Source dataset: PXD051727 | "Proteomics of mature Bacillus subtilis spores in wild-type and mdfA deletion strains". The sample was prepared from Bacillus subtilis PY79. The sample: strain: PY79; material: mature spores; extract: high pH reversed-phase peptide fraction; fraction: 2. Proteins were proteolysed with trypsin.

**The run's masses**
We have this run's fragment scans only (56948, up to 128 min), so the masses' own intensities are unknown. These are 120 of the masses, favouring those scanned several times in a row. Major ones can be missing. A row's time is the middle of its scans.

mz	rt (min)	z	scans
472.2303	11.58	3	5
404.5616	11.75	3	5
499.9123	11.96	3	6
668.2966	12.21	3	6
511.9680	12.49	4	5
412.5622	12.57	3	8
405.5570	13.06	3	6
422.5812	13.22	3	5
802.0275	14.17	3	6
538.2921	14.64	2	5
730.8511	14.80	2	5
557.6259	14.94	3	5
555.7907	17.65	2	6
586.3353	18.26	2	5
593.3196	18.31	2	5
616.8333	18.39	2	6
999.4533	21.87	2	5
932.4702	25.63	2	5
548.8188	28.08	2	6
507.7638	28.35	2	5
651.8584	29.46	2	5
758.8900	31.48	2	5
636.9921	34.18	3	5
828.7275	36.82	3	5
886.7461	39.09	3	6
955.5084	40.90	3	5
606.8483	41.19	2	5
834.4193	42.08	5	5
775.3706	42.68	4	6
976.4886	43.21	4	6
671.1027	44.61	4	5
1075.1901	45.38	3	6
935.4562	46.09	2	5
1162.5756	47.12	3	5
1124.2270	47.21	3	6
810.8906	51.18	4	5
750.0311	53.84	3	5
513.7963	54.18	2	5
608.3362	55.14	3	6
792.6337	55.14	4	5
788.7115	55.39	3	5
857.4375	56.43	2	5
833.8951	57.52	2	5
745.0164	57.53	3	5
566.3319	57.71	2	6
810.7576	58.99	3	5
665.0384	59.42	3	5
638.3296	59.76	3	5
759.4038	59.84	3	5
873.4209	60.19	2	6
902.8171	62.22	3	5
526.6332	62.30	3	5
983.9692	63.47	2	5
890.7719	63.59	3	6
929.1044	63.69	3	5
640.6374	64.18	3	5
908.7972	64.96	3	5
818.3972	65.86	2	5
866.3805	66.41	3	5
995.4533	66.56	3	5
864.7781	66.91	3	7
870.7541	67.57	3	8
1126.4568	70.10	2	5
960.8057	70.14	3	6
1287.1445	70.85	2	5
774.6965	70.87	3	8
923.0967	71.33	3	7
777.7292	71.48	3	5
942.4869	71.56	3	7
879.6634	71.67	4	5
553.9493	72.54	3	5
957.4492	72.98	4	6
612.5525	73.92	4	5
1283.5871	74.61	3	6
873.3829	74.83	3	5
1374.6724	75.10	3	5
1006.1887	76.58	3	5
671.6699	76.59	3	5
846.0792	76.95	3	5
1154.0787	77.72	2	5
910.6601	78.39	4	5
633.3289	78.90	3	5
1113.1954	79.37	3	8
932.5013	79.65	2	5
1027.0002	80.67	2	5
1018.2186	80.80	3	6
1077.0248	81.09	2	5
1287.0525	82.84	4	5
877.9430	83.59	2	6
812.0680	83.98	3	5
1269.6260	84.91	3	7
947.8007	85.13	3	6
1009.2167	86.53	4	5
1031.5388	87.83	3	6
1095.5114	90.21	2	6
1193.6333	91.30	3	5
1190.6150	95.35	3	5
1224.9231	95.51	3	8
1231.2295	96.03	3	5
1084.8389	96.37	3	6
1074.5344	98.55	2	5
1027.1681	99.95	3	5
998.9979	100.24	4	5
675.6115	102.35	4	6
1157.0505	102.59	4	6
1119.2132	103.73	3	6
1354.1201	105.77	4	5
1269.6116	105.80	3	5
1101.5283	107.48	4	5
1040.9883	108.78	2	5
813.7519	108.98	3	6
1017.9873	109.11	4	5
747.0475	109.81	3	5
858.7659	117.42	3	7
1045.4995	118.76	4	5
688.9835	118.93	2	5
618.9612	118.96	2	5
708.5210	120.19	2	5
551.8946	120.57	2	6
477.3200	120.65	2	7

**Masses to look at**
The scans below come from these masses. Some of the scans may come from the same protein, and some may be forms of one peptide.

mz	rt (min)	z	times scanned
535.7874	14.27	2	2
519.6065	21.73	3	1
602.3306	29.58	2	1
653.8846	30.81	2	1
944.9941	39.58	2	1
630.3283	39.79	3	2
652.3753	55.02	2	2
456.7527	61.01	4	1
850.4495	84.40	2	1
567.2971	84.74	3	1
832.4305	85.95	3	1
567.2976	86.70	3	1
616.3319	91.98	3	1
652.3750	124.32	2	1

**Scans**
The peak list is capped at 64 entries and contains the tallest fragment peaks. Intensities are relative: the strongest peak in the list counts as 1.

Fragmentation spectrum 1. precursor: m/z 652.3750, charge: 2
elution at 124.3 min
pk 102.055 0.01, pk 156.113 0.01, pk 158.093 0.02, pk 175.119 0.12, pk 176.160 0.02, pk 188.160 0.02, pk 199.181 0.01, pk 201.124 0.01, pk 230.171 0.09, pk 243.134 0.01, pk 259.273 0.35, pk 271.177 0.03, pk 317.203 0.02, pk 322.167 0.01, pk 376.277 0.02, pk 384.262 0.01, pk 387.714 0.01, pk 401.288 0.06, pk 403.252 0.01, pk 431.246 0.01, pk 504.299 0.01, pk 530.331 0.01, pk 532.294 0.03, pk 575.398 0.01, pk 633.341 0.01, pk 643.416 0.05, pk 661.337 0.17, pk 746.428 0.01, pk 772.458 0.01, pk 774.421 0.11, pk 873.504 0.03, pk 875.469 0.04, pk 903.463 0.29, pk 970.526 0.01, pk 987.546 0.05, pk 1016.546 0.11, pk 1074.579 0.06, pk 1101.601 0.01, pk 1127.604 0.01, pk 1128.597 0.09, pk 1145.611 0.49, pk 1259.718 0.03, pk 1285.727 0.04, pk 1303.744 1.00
Best match: (+229.16)-SNTELELLR 0.99
From: Protein AroA(G) (aroA, P39912)
Identified fragments:
| m/z | ion |
|---|---|
| 102.055 | E immonium |
| 158.093 | y1-NH3 |
| 175.119 | y1 |
| 230.171 | tag ion |
| 271.177 | y2-NH3 |
| 317.203 | b1 |
| 384.262 | y3-NH3 |
| 401.288 | y3 |
| 403.252 | a2 |
| 431.246 | b2 |
| 504.299 | a3 |
| 530.331 | y4 |
| 532.294 | b3 |
| 633.341 | a4 |
| 643.416 | y5 |
| 661.337 | b4 |
| 746.428 | a5 |
| 772.458 | y6 |
| 774.421 | b5 |
| 873.504 | y7 |
| 875.469 | a6 |
| 903.463 | b6 |
| 970.526 | y8-NH3 |
| 987.546 | y8 |
| 1016.546 | b7 |
| 1303.744 | parent |

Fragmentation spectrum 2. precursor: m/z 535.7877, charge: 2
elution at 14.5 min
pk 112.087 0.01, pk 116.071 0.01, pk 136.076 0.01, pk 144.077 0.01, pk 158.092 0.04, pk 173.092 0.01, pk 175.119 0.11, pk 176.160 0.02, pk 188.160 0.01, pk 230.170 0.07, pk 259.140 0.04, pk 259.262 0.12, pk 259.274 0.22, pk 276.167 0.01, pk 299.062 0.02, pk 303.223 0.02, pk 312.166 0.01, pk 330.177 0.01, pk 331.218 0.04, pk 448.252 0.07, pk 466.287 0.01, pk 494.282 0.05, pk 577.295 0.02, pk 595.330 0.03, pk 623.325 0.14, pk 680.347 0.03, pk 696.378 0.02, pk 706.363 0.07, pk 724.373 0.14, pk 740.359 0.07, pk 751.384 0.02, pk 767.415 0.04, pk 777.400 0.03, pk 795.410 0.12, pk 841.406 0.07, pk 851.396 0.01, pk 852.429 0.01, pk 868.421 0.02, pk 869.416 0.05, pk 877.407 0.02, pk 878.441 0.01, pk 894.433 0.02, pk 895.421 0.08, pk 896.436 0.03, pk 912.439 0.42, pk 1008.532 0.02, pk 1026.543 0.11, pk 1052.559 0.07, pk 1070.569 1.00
Best match: (+229.16)-TYETATR 0.99
From: Protein AroA(G) (aroA, P39912)
Identified fragments:
| m/z | ion |
|---|---|
| 112.087 | R-NH3 immonium |
| 136.076 | Y immonium |
| 158.092 | y1-NH3 |
| 175.119 | y1 |
| 230.170 | tag ion |
| 259.140 | y2-NH3 |
| 276.167 | y2 |
| 303.223 | a1 |
| 330.177 | y3-NH3 |
| 331.218 | b1 |
| 448.252 | y4 |
| 466.287 | a2 |
| 494.282 | b2 |
| 577.295 | y5 |
| 595.330 | a3 |
| 623.325 | b3 |
| 696.378 | a4 |
| 706.363 | b4-H2O |
| 724.373 | b4 |
| 740.359 | y6 |
| 767.415 | a5 |
| 777.400 | b5-H2O |
| 795.410 | b5 |
| 878.441 | b6-H2O |
| 1070.569 | parent |

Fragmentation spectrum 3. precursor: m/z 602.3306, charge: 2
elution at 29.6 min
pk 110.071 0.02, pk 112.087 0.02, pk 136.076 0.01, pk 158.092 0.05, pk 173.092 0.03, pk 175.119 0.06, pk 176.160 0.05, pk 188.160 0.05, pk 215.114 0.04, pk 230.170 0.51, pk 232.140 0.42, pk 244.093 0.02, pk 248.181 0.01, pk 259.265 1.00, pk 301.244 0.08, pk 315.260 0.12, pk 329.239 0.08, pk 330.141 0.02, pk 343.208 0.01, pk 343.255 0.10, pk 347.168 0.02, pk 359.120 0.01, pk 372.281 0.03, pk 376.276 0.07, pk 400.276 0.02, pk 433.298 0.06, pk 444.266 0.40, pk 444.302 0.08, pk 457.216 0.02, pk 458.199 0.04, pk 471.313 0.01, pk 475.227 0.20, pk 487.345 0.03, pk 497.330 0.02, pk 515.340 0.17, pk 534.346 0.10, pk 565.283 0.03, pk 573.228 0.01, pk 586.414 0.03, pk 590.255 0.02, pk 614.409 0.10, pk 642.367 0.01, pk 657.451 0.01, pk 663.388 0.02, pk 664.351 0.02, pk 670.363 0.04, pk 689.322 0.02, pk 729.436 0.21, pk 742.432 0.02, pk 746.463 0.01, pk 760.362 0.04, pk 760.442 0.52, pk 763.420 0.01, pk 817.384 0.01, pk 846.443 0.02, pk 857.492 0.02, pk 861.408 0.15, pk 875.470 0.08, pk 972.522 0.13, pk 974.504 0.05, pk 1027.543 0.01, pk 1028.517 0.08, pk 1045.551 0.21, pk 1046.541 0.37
Best match: (+229.16)-ITAVDQDGR 0.99
From: Oxalate decarboxylase OxdD (oxdD, O34767)
Identified fragments:
| m/z | ion |
|---|---|
| 112.087 | R-NH3 immonium |
| 158.092 | y1-NH3 |
| 175.119 | y1 |
| 215.114 | y2-NH3 |
| 230.170 | tag ion |
| 232.140 | y2 |
| 315.260 | a1 |
| 330.141 | y3-NH3 |
| 343.255 | b1 |
| 347.168 | y3 |
| 359.120 | internal-DQD |
| 444.302 | b2 |
| 457.216 | y4-H2O |
| 458.199 | y4-NH3 |
| 475.227 | y4 |
| 487.345 | a3 |
| 497.330 | b3-H2O |
| 515.340 | b3 |
| 573.228 | y5-NH3 |
| 586.414 | a4 |
| 590.255 | y5 |
| 614.409 | b4 |
| 689.322 | y6 |
| 729.436 | b5 |
| 760.362 | y7 |
| 857.492 | b6 |
| 861.408 | y8 |
| 972.522 | b7 |
Likely also present: (+229.16)-VDPETGK(+229.16), charge 2, m/z 602.35; its peaks: y1 376.276, y2 433.298, b2 444.266, y3 534.346, y4 663.388, b4 670.363, y5 760.442, y6 875.470

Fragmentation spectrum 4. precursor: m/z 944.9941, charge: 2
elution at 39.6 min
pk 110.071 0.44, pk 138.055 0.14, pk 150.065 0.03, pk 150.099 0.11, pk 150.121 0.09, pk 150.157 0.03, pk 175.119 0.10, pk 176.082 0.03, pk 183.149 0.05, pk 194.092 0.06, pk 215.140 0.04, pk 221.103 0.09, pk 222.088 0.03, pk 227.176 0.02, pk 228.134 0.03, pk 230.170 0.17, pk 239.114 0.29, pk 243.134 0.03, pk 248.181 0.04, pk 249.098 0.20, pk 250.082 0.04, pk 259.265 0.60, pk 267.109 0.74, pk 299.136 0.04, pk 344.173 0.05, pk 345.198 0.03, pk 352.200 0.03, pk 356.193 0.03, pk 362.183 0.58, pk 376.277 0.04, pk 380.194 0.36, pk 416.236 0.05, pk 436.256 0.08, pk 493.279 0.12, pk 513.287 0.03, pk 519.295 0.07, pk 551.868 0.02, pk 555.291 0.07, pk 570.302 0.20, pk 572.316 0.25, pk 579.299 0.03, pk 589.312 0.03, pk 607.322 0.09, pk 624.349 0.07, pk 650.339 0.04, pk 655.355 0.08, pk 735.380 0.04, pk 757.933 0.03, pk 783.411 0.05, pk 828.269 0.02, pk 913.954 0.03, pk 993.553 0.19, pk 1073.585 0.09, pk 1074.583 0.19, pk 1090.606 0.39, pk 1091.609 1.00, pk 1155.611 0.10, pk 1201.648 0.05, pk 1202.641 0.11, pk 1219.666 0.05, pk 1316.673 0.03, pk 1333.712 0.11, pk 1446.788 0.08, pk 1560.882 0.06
Best match: HELLNQPPIQM(+15.99)PGGSVR 0.70
From: Oxalate decarboxylase OxdD (oxdD, O34767), if the peptide is right
Identified fragments:
| m/z | ion |
|---|---|
| 110.071 | H immonium |
| 175.119 | y1 |
| 215.140 | internal-EL-CO |
| 227.176 | internal-LL |
| 228.134 | internal-LN |
| 239.114 | a2 |
| 243.134 | internal-EL |
| 249.098 | b2-H2O |
| 267.109 | b2 |
| 299.136 | internal-PGGS |
| 352.200 | a3 |
| 356.193 | internal-LNQ |
| 362.183 | b3-H2O |
| 380.194 | b3 |
| 436.256 | internal-QPPI |
| 493.279 | b4 |
| 555.291 | y6-NH3 |
| 572.316 | y6 |
| 589.312 | b5-H2O |
| 607.322 | b5 |
| 655.355 | y7-CH4SO |
| 735.380 | b6 |
| 783.411 | y8-CH4SO |
| 993.553 | y10-CH4SO |
| 1090.606 | y11-CH4SO |

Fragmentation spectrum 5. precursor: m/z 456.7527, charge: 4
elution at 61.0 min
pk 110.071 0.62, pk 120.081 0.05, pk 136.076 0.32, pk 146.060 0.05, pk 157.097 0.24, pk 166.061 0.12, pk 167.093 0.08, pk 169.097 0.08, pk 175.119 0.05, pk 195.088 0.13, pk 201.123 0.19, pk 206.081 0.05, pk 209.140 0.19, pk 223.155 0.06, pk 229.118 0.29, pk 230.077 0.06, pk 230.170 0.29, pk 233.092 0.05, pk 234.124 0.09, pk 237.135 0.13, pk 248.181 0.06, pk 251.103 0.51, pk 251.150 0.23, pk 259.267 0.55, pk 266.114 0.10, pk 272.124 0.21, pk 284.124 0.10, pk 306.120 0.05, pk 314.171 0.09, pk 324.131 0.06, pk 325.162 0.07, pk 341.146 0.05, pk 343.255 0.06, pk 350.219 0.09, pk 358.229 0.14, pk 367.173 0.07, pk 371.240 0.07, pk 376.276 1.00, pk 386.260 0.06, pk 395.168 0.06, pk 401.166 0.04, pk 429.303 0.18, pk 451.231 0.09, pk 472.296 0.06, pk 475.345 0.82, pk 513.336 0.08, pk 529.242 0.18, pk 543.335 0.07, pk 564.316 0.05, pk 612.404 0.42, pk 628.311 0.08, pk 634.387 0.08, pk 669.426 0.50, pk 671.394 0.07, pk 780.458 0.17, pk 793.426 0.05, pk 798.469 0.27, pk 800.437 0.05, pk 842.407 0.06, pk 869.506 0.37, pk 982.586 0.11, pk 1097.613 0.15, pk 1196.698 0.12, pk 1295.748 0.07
Best match: DYIHVVDLAEGHVK(+229.16) 0.98
From: UDP-glucose 4-epimerase (galE, P55180)
Identified fragments:
| m/z | ion |
|---|---|
| 110.071 | H immonium |
| 136.076 | Y immonium |
| 167.093 | internal-GH-CO |
| 195.088 | internal-GH |
| 201.123 | internal-DL-CO |
| 209.140 | internal-HV-CO |
| 223.155 | internal-IH-CO |
| 229.118 | internal-DL |
| 230.170 | tag ion |
| 237.135 | internal-HV |
| 251.103 | a2 |
| 251.150 | internal-IH |
| 306.120 | internal-EGH-H2O |
| 314.171 | internal-VVD |
| 324.131 | internal-EGH |
| 350.219 | internal-IHV |
| 376.276 | y1 |
| 395.168 | internal-AEGH |
| 451.231 | internal-HVVD |
| 475.345 | y2 |
| 529.242 | b4 |
| 612.404 | y3 |
| 628.311 | b5 |
| 669.426 | y4 |
| 780.458 | y5-H2O |
| 798.469 | y5 |
| 842.407 | b7 |
| 869.506 | y6 |
| 982.586 | y7 |
| 1097.613 | y8 |
| 1295.748 | y10 |

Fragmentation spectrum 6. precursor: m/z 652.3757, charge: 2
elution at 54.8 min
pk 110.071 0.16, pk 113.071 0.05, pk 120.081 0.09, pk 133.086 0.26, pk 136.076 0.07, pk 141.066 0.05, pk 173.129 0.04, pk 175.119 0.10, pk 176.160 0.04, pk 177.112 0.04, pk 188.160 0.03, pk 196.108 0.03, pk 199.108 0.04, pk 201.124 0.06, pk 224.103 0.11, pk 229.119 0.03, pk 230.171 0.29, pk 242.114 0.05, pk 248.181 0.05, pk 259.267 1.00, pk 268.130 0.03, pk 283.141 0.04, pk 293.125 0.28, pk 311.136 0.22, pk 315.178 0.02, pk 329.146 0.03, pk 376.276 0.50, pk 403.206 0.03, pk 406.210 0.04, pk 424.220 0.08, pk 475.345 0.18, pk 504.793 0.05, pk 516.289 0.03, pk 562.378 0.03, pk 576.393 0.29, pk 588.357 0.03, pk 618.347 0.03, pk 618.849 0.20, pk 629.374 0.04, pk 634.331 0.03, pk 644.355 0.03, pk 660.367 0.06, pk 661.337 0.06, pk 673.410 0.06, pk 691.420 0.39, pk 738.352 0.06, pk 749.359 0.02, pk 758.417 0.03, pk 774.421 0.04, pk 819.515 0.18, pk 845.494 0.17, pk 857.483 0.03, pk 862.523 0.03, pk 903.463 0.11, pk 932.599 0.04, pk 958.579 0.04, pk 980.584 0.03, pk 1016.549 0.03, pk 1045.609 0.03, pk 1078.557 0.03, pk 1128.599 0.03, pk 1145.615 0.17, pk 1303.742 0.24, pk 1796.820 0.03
The same precursor as scan 1, but 70 min earlier. Shared peaks include scan 1's b4, b5, b6, b7 and y1.
Best match: (+229.16)-SNTELELLR 0.90
From: Protein AroA(G) (aroA, P39912)
Identified fragments:
| m/z | ion |
|---|---|
| 175.119 | y1 |
| 230.171 | tag ion |
| 661.337 | b4 |
| 774.421 | b5 |
| 903.463 | b6 |
| 1016.549 | b7 |
| 1303.742 | parent |

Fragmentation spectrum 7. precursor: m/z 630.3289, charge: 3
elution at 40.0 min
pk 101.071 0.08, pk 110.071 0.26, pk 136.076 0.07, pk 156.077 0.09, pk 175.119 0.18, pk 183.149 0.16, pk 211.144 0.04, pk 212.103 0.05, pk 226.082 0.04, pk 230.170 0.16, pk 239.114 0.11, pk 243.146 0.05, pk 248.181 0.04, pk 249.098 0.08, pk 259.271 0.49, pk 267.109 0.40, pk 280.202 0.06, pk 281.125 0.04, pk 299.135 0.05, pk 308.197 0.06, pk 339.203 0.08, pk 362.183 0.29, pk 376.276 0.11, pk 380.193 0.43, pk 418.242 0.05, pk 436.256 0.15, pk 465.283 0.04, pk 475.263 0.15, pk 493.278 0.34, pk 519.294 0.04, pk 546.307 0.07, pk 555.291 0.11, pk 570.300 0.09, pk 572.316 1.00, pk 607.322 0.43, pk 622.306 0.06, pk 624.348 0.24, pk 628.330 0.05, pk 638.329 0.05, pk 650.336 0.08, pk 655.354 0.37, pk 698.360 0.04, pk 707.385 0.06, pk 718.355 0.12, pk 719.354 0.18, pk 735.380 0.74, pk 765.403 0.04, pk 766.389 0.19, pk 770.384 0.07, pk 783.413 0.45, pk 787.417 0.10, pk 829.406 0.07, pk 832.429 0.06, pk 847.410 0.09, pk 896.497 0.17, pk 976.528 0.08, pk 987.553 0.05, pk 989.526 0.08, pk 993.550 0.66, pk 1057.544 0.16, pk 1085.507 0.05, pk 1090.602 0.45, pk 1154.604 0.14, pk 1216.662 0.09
Best match: HELLNQPPIQM(+15.99)PGGSVR 0.99
From: Oxalate decarboxylase OxdD (oxdD, O34767)
Identified fragments:
| m/z | ion |
|---|---|
| 101.071 | Q immonium |
| 110.071 | H immonium |
| 175.119 | y1 |
| 183.149 | internal-PI-CO |
| 211.144 | internal-PI |
| 212.103 | internal-PGG |
| 239.114 | a2 |
| 249.098 | b2-H2O |
| 267.109 | b2 |
| 299.135 | internal-PGGS |
| 308.197 | internal-PPI |
| 339.203 | internal-PIQ |
| 362.183 | b3-H2O |
| 380.193 | b3 |
| 418.242 | y4 |
| 436.256 | internal-QPPI |
| 465.283 | a4 |
| 475.263 | y5 |
| 493.278 | b4 |
| 555.291 | y6-NH3 |
| 572.316 | y6 |
| 607.322 | b5 |
| 650.336 | b11-H2O²⁺ |
| 655.354 | y7-CH4SO |
| 707.385 | a6 |
| 718.355 | b6-NH3 |
| 719.354 | y7 |
| 735.380 | b6 |
| 783.413 | y8-CH4SO |
| 829.406 | y8-H2O |
| 832.429 | b7 |
| 847.410 | y8 |
| 896.497 | y9-CH4SO |
| 993.550 | y10-CH4SO |
| 1057.544 | y10 |
| 1090.602 | y11-CH4SO |
| 1154.604 | y11 |

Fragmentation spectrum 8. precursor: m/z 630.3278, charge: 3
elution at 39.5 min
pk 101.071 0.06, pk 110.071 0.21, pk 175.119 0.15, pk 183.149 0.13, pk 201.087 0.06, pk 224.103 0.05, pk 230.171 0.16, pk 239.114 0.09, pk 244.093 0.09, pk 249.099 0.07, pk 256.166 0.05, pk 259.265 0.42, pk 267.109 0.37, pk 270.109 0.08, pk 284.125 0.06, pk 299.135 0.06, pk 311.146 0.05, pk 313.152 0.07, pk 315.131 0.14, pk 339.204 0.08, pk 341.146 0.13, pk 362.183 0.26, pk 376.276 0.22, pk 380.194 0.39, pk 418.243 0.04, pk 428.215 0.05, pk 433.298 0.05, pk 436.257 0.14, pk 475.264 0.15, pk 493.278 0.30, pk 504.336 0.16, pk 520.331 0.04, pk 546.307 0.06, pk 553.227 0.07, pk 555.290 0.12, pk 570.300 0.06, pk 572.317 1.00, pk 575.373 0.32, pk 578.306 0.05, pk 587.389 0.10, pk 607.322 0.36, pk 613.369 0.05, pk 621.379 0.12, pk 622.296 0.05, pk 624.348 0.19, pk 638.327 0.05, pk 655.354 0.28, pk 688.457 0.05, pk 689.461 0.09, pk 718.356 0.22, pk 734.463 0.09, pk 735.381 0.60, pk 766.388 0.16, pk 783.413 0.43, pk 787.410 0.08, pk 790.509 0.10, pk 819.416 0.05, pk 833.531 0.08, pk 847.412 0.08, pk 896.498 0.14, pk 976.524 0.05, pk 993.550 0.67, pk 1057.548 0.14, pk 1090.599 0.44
The same precursor as scan 7. Recurring here: that scan's b5, b6, y1, y4, y5, y6, y8 and y10.
Best match: HELLNQPPIQM(+15.99)PGGSVR 0.99
From: Oxalate decarboxylase OxdD (oxdD, O34767)
Identified fragments:
| m/z | ion |
|---|---|
| 101.071 | Q immonium |
| 110.071 | H immonium |
| 175.119 | y1 |
| 239.114 | a2 |
| 249.099 | b2-H2O |
| 267.109 | b2 |
| 299.135 | internal-PGGS |
| 339.204 | internal-PIQ |
| 362.183 | b3-H2O |
| 380.194 | b3 |
| 418.243 | y4 |
| 436.257 | internal-QPPI |
| 475.264 | y5 |
| 493.278 | b4 |
| 555.290 | y6-NH3 |
| 572.317 | y6 |
| 607.322 | b5 |
| 655.354 | y7-CH4SO |
| 718.356 | b6-NH3 |
| 735.381 | b6 |
| 783.413 | y8-CH4SO |
| 847.412 | y8 |
| 896.498 | y9-CH4SO |
| 993.550 | y10-CH4SO |
| 1057.548 | y10 |
| 1090.599 | y11-CH4SO |

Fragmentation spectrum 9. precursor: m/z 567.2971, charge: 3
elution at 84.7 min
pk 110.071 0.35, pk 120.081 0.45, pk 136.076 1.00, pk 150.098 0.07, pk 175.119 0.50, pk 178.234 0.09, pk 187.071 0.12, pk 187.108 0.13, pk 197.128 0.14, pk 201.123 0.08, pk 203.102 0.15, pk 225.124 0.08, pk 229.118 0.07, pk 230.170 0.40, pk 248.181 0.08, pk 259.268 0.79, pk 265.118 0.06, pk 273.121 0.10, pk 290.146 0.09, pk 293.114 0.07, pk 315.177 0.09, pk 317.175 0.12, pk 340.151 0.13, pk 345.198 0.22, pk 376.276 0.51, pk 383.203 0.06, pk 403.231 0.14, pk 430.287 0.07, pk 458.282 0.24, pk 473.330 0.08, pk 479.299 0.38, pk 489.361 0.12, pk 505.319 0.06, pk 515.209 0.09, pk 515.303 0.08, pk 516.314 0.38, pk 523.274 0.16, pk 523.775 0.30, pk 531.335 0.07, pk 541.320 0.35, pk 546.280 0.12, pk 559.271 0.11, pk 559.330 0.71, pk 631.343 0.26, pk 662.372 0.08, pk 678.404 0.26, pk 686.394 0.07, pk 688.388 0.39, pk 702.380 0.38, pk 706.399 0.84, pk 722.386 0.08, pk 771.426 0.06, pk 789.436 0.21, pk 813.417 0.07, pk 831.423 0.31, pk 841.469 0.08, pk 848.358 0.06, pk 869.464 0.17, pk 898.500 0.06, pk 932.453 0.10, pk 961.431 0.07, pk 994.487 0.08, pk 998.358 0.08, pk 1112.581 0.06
Best match: (+229.16)-DLTFYEADLLDR 0.99
From: UDP-glucose 4-epimerase (galE, P55180)
Identified fragments:
| m/z | ion |
|---|---|
| 120.081 | F immonium |
| 136.076 | Y immonium |
| 175.119 | y1 |
| 187.071 | internal-AD |
| 201.123 | internal-DL-CO |
| 229.118 | internal-DL |
| 230.170 | tag ion |
| 265.118 | internal-YE-CO |
| 273.121 | y2-NH3 |
| 290.146 | y2 |
| 293.114 | internal-YE |
| 345.198 | b1 |
| 403.231 | y3 |
| 430.287 | a2 |
| 458.282 | b2 |
| 516.314 | y4 |
| 531.335 | a3 |
| 541.320 | b3-H2O |
| 559.330 | b3 |
| 631.343 | y5 |
| 678.404 | a4 |
| 688.388 | b4-H2O |
| 702.380 | y6 |
| 706.399 | b4 |
| 813.417 | y7-H2O |
| 831.423 | y7 |
| 841.469 | a5 |
| 869.464 | b5 |
| 994.487 | y8 |

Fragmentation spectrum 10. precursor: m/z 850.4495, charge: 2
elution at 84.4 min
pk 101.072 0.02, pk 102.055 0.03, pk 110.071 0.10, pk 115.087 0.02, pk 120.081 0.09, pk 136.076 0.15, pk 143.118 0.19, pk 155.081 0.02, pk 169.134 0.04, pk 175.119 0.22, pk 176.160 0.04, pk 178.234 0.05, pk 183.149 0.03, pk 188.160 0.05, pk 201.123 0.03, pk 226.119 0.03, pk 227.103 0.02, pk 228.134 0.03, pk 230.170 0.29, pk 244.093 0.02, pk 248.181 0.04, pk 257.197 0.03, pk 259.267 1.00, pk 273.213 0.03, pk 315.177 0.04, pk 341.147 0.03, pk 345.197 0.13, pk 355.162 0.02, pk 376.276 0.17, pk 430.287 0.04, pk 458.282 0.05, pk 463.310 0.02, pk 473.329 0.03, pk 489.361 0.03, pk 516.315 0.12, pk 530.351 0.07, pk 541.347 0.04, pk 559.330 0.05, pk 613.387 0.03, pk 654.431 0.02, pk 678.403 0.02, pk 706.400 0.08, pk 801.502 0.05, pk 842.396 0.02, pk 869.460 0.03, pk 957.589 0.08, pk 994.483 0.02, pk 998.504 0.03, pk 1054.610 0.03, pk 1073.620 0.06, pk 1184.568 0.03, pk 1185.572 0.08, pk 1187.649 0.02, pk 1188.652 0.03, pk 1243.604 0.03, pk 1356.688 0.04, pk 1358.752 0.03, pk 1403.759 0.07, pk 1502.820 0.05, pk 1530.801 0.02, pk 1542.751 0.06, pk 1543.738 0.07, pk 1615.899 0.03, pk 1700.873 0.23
Same neutral mass as scan 9, in a different charge state and at about the same time. Recurring here: that scan's b1, b2, b3, b4, b5, y1, y4 and y8.
Best match: (+229.16)-DLTFYEADLLDR 0.90
From: UDP-glucose 4-epimerase (galE, P55180)
Identified fragments:
| m/z | ion |
|---|---|
| 102.055 | E immonium |
| 120.081 | F immonium |
| 136.076 | Y immonium |
| 175.119 | y1 |
| 230.170 | tag ion |
| 345.197 | b1 |
| 430.287 | a2 |
| 458.282 | b2 |
| 516.315 | y4 |
| 559.330 | b3 |
| 678.403 | a4 |
| 706.400 | b4 |
| 869.460 | b5 |
| 994.483 | y8 |
| 998.504 | b6 |
| 1184.568 | b8 |

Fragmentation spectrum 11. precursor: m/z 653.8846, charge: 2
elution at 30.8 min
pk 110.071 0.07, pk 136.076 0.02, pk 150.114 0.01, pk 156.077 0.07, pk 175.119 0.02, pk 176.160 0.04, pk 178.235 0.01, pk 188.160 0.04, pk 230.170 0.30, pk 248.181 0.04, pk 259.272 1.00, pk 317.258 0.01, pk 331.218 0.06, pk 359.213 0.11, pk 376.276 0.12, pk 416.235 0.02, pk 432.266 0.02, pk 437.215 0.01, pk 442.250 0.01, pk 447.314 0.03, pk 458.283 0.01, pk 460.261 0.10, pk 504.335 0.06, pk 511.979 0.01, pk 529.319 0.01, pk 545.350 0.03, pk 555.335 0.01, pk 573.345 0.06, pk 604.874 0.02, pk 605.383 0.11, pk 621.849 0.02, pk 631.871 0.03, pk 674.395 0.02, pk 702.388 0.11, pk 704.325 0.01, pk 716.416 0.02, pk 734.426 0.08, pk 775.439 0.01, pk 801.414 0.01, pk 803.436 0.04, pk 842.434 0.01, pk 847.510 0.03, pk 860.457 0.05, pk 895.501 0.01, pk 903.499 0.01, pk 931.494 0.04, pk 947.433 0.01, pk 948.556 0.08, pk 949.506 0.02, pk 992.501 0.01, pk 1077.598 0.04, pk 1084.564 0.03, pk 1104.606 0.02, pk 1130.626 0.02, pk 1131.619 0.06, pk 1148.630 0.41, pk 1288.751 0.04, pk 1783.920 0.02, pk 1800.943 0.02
Best match: (+229.16)-ETIETGAK(+229.16) 0.99
From: Dihydroorotase (pyrC, P25995)
Identified fragments:
| m/z | ion |
|---|---|
| 230.170 | tag ion |
| 331.218 | a1 |
| 359.213 | b1 |
| 376.276 | y1 |
| 432.266 | a2 |
| 442.250 | b2-H2O |
| 447.314 | y2 |
| 460.261 | b2 |
| 504.335 | y3 |
| 545.350 | a3 |
| 555.335 | b3-H2O |
| 573.345 | b3 |
| 605.383 | y4 |
| 674.395 | a4 |
| 702.388 | b4 |
| 716.416 | y5-H2O |
| 734.426 | y5 |
| 775.439 | a5 |
| 803.436 | b5 |
| 847.510 | y6 |
| 860.457 | b6 |
| 903.499 | a7 |
| 931.494 | b7 |
| 948.556 | y7 |

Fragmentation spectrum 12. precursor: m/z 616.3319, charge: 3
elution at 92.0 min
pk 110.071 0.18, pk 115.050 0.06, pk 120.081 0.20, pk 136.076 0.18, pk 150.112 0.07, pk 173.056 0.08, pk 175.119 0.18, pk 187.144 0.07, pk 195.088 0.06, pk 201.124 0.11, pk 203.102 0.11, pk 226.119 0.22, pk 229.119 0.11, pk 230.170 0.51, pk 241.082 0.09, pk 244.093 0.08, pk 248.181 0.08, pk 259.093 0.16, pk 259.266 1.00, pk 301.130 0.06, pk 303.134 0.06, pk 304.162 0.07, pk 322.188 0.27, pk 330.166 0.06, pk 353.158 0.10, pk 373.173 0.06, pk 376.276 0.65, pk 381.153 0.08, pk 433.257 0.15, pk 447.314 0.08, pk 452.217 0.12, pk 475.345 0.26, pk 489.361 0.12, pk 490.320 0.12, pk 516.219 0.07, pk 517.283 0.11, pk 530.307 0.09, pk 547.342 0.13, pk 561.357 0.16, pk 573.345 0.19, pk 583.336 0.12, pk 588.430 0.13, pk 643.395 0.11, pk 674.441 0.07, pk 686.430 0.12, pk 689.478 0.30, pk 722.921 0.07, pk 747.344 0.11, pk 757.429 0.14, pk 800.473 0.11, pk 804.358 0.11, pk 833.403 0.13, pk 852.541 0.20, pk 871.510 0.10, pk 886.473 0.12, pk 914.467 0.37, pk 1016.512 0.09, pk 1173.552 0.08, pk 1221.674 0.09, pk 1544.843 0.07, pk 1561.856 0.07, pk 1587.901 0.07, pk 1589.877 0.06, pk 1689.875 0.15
Best match: unknown

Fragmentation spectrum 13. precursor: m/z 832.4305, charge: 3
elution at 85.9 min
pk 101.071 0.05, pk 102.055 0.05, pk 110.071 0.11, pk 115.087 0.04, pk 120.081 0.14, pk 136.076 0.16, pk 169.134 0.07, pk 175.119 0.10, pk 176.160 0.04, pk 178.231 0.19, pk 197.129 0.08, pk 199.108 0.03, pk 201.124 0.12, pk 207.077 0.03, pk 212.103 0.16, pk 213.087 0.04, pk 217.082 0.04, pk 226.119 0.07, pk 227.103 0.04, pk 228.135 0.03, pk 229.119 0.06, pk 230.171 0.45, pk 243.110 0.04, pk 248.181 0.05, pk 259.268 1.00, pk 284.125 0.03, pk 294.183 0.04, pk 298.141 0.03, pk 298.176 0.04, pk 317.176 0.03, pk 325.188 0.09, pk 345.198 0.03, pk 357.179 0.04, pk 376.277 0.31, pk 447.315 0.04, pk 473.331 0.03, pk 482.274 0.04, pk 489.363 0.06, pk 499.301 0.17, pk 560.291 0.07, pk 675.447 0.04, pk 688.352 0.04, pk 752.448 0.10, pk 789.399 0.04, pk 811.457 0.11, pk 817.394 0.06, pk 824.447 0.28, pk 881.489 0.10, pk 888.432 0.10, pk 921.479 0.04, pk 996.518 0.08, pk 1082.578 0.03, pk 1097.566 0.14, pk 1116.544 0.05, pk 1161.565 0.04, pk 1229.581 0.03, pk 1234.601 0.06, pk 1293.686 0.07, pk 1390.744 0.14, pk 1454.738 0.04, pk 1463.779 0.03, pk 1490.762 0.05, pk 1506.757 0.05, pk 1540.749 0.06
Best match: DIQNPNIFVPPVTDEGM(+15.99)IPNLR 0.55
From: Oxalate decarboxylase OxdD (oxdD, O34767), if the peptide is right
Identified fragments:
| m/z | ion |
|---|---|
| 101.071 | Q immonium |
| 102.055 | E immonium |
| 120.081 | F immonium |
| 175.119 | y1 |
| 201.124 | a2 |
| 229.119 | b2 |
| 357.179 | b3 |
| 482.274 | y4-NH3 |
| 499.301 | y4 |
| 752.448 | y7-CH4SO |
| 881.489 | y8-CH4SO |
| 996.518 | y9-CH4SO |
| 1097.566 | y10-CH4SO |
| 1161.565 | y10 |
| 1293.686 | y12-CH4SO |
| 1390.744 | y13-CH4SO |
| 1454.738 | y13 |

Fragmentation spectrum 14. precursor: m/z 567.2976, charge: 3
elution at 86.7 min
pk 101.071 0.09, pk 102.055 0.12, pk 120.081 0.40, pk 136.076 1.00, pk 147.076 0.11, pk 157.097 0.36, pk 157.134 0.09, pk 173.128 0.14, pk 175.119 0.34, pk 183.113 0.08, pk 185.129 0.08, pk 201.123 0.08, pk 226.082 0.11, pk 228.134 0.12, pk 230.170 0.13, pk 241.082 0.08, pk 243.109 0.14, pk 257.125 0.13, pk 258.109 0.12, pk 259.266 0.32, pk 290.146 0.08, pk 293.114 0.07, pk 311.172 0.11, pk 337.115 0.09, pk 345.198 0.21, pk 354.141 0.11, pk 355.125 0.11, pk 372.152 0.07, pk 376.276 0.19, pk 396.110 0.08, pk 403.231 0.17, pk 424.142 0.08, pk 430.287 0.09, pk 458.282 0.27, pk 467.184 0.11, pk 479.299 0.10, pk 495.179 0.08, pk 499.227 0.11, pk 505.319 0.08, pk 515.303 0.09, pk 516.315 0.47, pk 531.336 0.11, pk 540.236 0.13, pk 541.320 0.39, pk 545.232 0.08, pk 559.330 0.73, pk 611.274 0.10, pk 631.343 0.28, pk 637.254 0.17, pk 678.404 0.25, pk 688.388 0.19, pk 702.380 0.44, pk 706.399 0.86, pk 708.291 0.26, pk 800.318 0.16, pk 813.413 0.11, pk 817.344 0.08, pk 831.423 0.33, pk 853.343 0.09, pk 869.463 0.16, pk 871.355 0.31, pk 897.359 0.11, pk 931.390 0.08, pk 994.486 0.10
Same precursor as scan 9, but 2 min later. Recurring here: scan 9's y1, y2, y3, y4, y5, y6, y7 and y8.
Best match: (+229.16)-DLTFYEADLLDR 0.99
From: UDP-glucose 4-epimerase (galE, P55180)
Identified fragments:
| m/z | ion |
|---|---|
| 102.055 | E immonium |
| 120.081 | F immonium |
| 136.076 | Y immonium |
| 175.119 | y1 |
| 230.170 | tag ion |
| 290.146 | y2 |
| 293.114 | internal-YE |
| 345.198 | b1 |
| 403.231 | y3 |
| 430.287 | a2 |
| 458.282 | b2 |
| 516.315 | y4 |
| 531.336 | a3 |
| 541.320 | b3-H2O |
| 559.330 | b3 |
| 631.343 | y5 |
| 678.404 | a4 |
| 688.388 | b4-H2O |
| 702.380 | y6 |
| 706.399 | b4 |
| 813.413 | y7-H2O |
| 831.423 | y7 |
| 869.463 | b5 |
| 994.486 | y8 |

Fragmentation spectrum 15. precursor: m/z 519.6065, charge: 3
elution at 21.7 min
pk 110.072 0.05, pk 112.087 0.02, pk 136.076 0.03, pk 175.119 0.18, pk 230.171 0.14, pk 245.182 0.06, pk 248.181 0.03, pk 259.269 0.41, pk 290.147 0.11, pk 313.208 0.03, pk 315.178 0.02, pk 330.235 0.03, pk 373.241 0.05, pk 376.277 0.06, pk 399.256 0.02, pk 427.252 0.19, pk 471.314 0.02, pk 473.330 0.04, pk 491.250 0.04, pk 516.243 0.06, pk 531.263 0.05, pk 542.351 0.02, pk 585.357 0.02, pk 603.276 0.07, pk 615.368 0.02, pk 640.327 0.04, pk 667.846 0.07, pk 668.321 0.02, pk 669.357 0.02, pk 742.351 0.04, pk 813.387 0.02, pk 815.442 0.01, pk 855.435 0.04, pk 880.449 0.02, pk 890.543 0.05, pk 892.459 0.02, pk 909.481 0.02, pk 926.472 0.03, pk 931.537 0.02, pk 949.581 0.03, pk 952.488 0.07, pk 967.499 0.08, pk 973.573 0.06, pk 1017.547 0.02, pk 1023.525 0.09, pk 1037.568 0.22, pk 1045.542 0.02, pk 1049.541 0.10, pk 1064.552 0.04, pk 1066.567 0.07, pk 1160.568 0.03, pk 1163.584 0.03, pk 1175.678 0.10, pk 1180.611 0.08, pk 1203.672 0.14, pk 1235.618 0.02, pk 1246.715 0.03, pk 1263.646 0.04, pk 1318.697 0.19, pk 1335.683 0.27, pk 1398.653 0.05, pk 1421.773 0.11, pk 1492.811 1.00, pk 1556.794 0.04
Best match: (+229.16)-M(+15.99)NPPLRSPEDR 0.99
From: Dihydroorotase (pyrC, P25995)
Identified fragments:
| m/z | ion |
|---|---|
| 112.087 | R-NH3 immonium |
| 175.119 | y1 |
| 230.171 | tag ion |
| 290.147 | y2 |
| 427.252 | b2-CH4SO |
| 491.250 | b2 |
| 516.243 | y4 |
| 603.276 | y5 |
| 742.351 | y6-NH3 |
| 855.435 | y7-NH3 |
| 890.543 | b6-CH4SO |
| 952.488 | y8-NH3 |
| 1049.541 | y9-NH3 |
| 1066.567 | y9 |
| 1163.584 | y10-NH3 |
| 1180.611 | y10 |
| 1203.672 | b9-CH4SO |
| 1318.697 | b10-CH4SO |

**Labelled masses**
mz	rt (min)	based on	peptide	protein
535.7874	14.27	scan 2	(+229.16)-TYETATR	aroA
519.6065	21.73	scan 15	(+229.16)-M(+15.99)NPPLRSPEDR	pyrC
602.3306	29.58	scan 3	(+229.16)-ITAVDQDGR	oxdD
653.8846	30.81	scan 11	(+229.16)-ETIETGAK(+229.16)	pyrC
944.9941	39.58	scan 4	HELLNQPPIQM(+15.99)PGGSVR (uncertain)	oxdD, if the peptide is right
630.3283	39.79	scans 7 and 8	HELLNQPPIQM(+15.99)PGGSVR	oxdD
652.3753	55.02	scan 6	(+229.16)-SNTELELLR	aroA
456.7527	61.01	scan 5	DYIHVVDLAEGHVK(+229.16)	galE
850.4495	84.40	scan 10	(+229.16)-DLTFYEADLLDR	galE
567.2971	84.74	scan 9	(+229.16)-DLTFYEADLLDR	galE
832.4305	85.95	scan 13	DIQNPNIFVPPVTDEGM(+15.99)IPNLR (uncertain)	oxdD, if the peptide is right
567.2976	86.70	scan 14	(+229.16)-DLTFYEADLLDR	galE
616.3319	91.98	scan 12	unassigned	-
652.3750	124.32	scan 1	(+229.16)-SNTELELLR	aroA

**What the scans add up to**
- Scans 1, 2 and 6: 2 peptides of Protein AroA(G) (aroA, P39912). These scans cover residues 2-10 and 265-271 of its 358 residues.
- Scans 3, 7 and 8: 2 peptides of Oxalate decarboxylase OxdD (oxdD, O34767). These scans cover residues 121-129 and 236-252 of its 392 residues. Scans 4 and 13 may belong here too.
- Scans 5, 9, 10 and 14: 2 peptides of UDP-glucose 4-epimerase (galE, P55180). These scans cover residues 51-62 and 231-244 of its 339 residues.
- Scans 11 and 15: 2 peptides of Dihydroorotase (pyrC, P25995). These scans cover residues 71-78 and 276-286 of its 428 residues.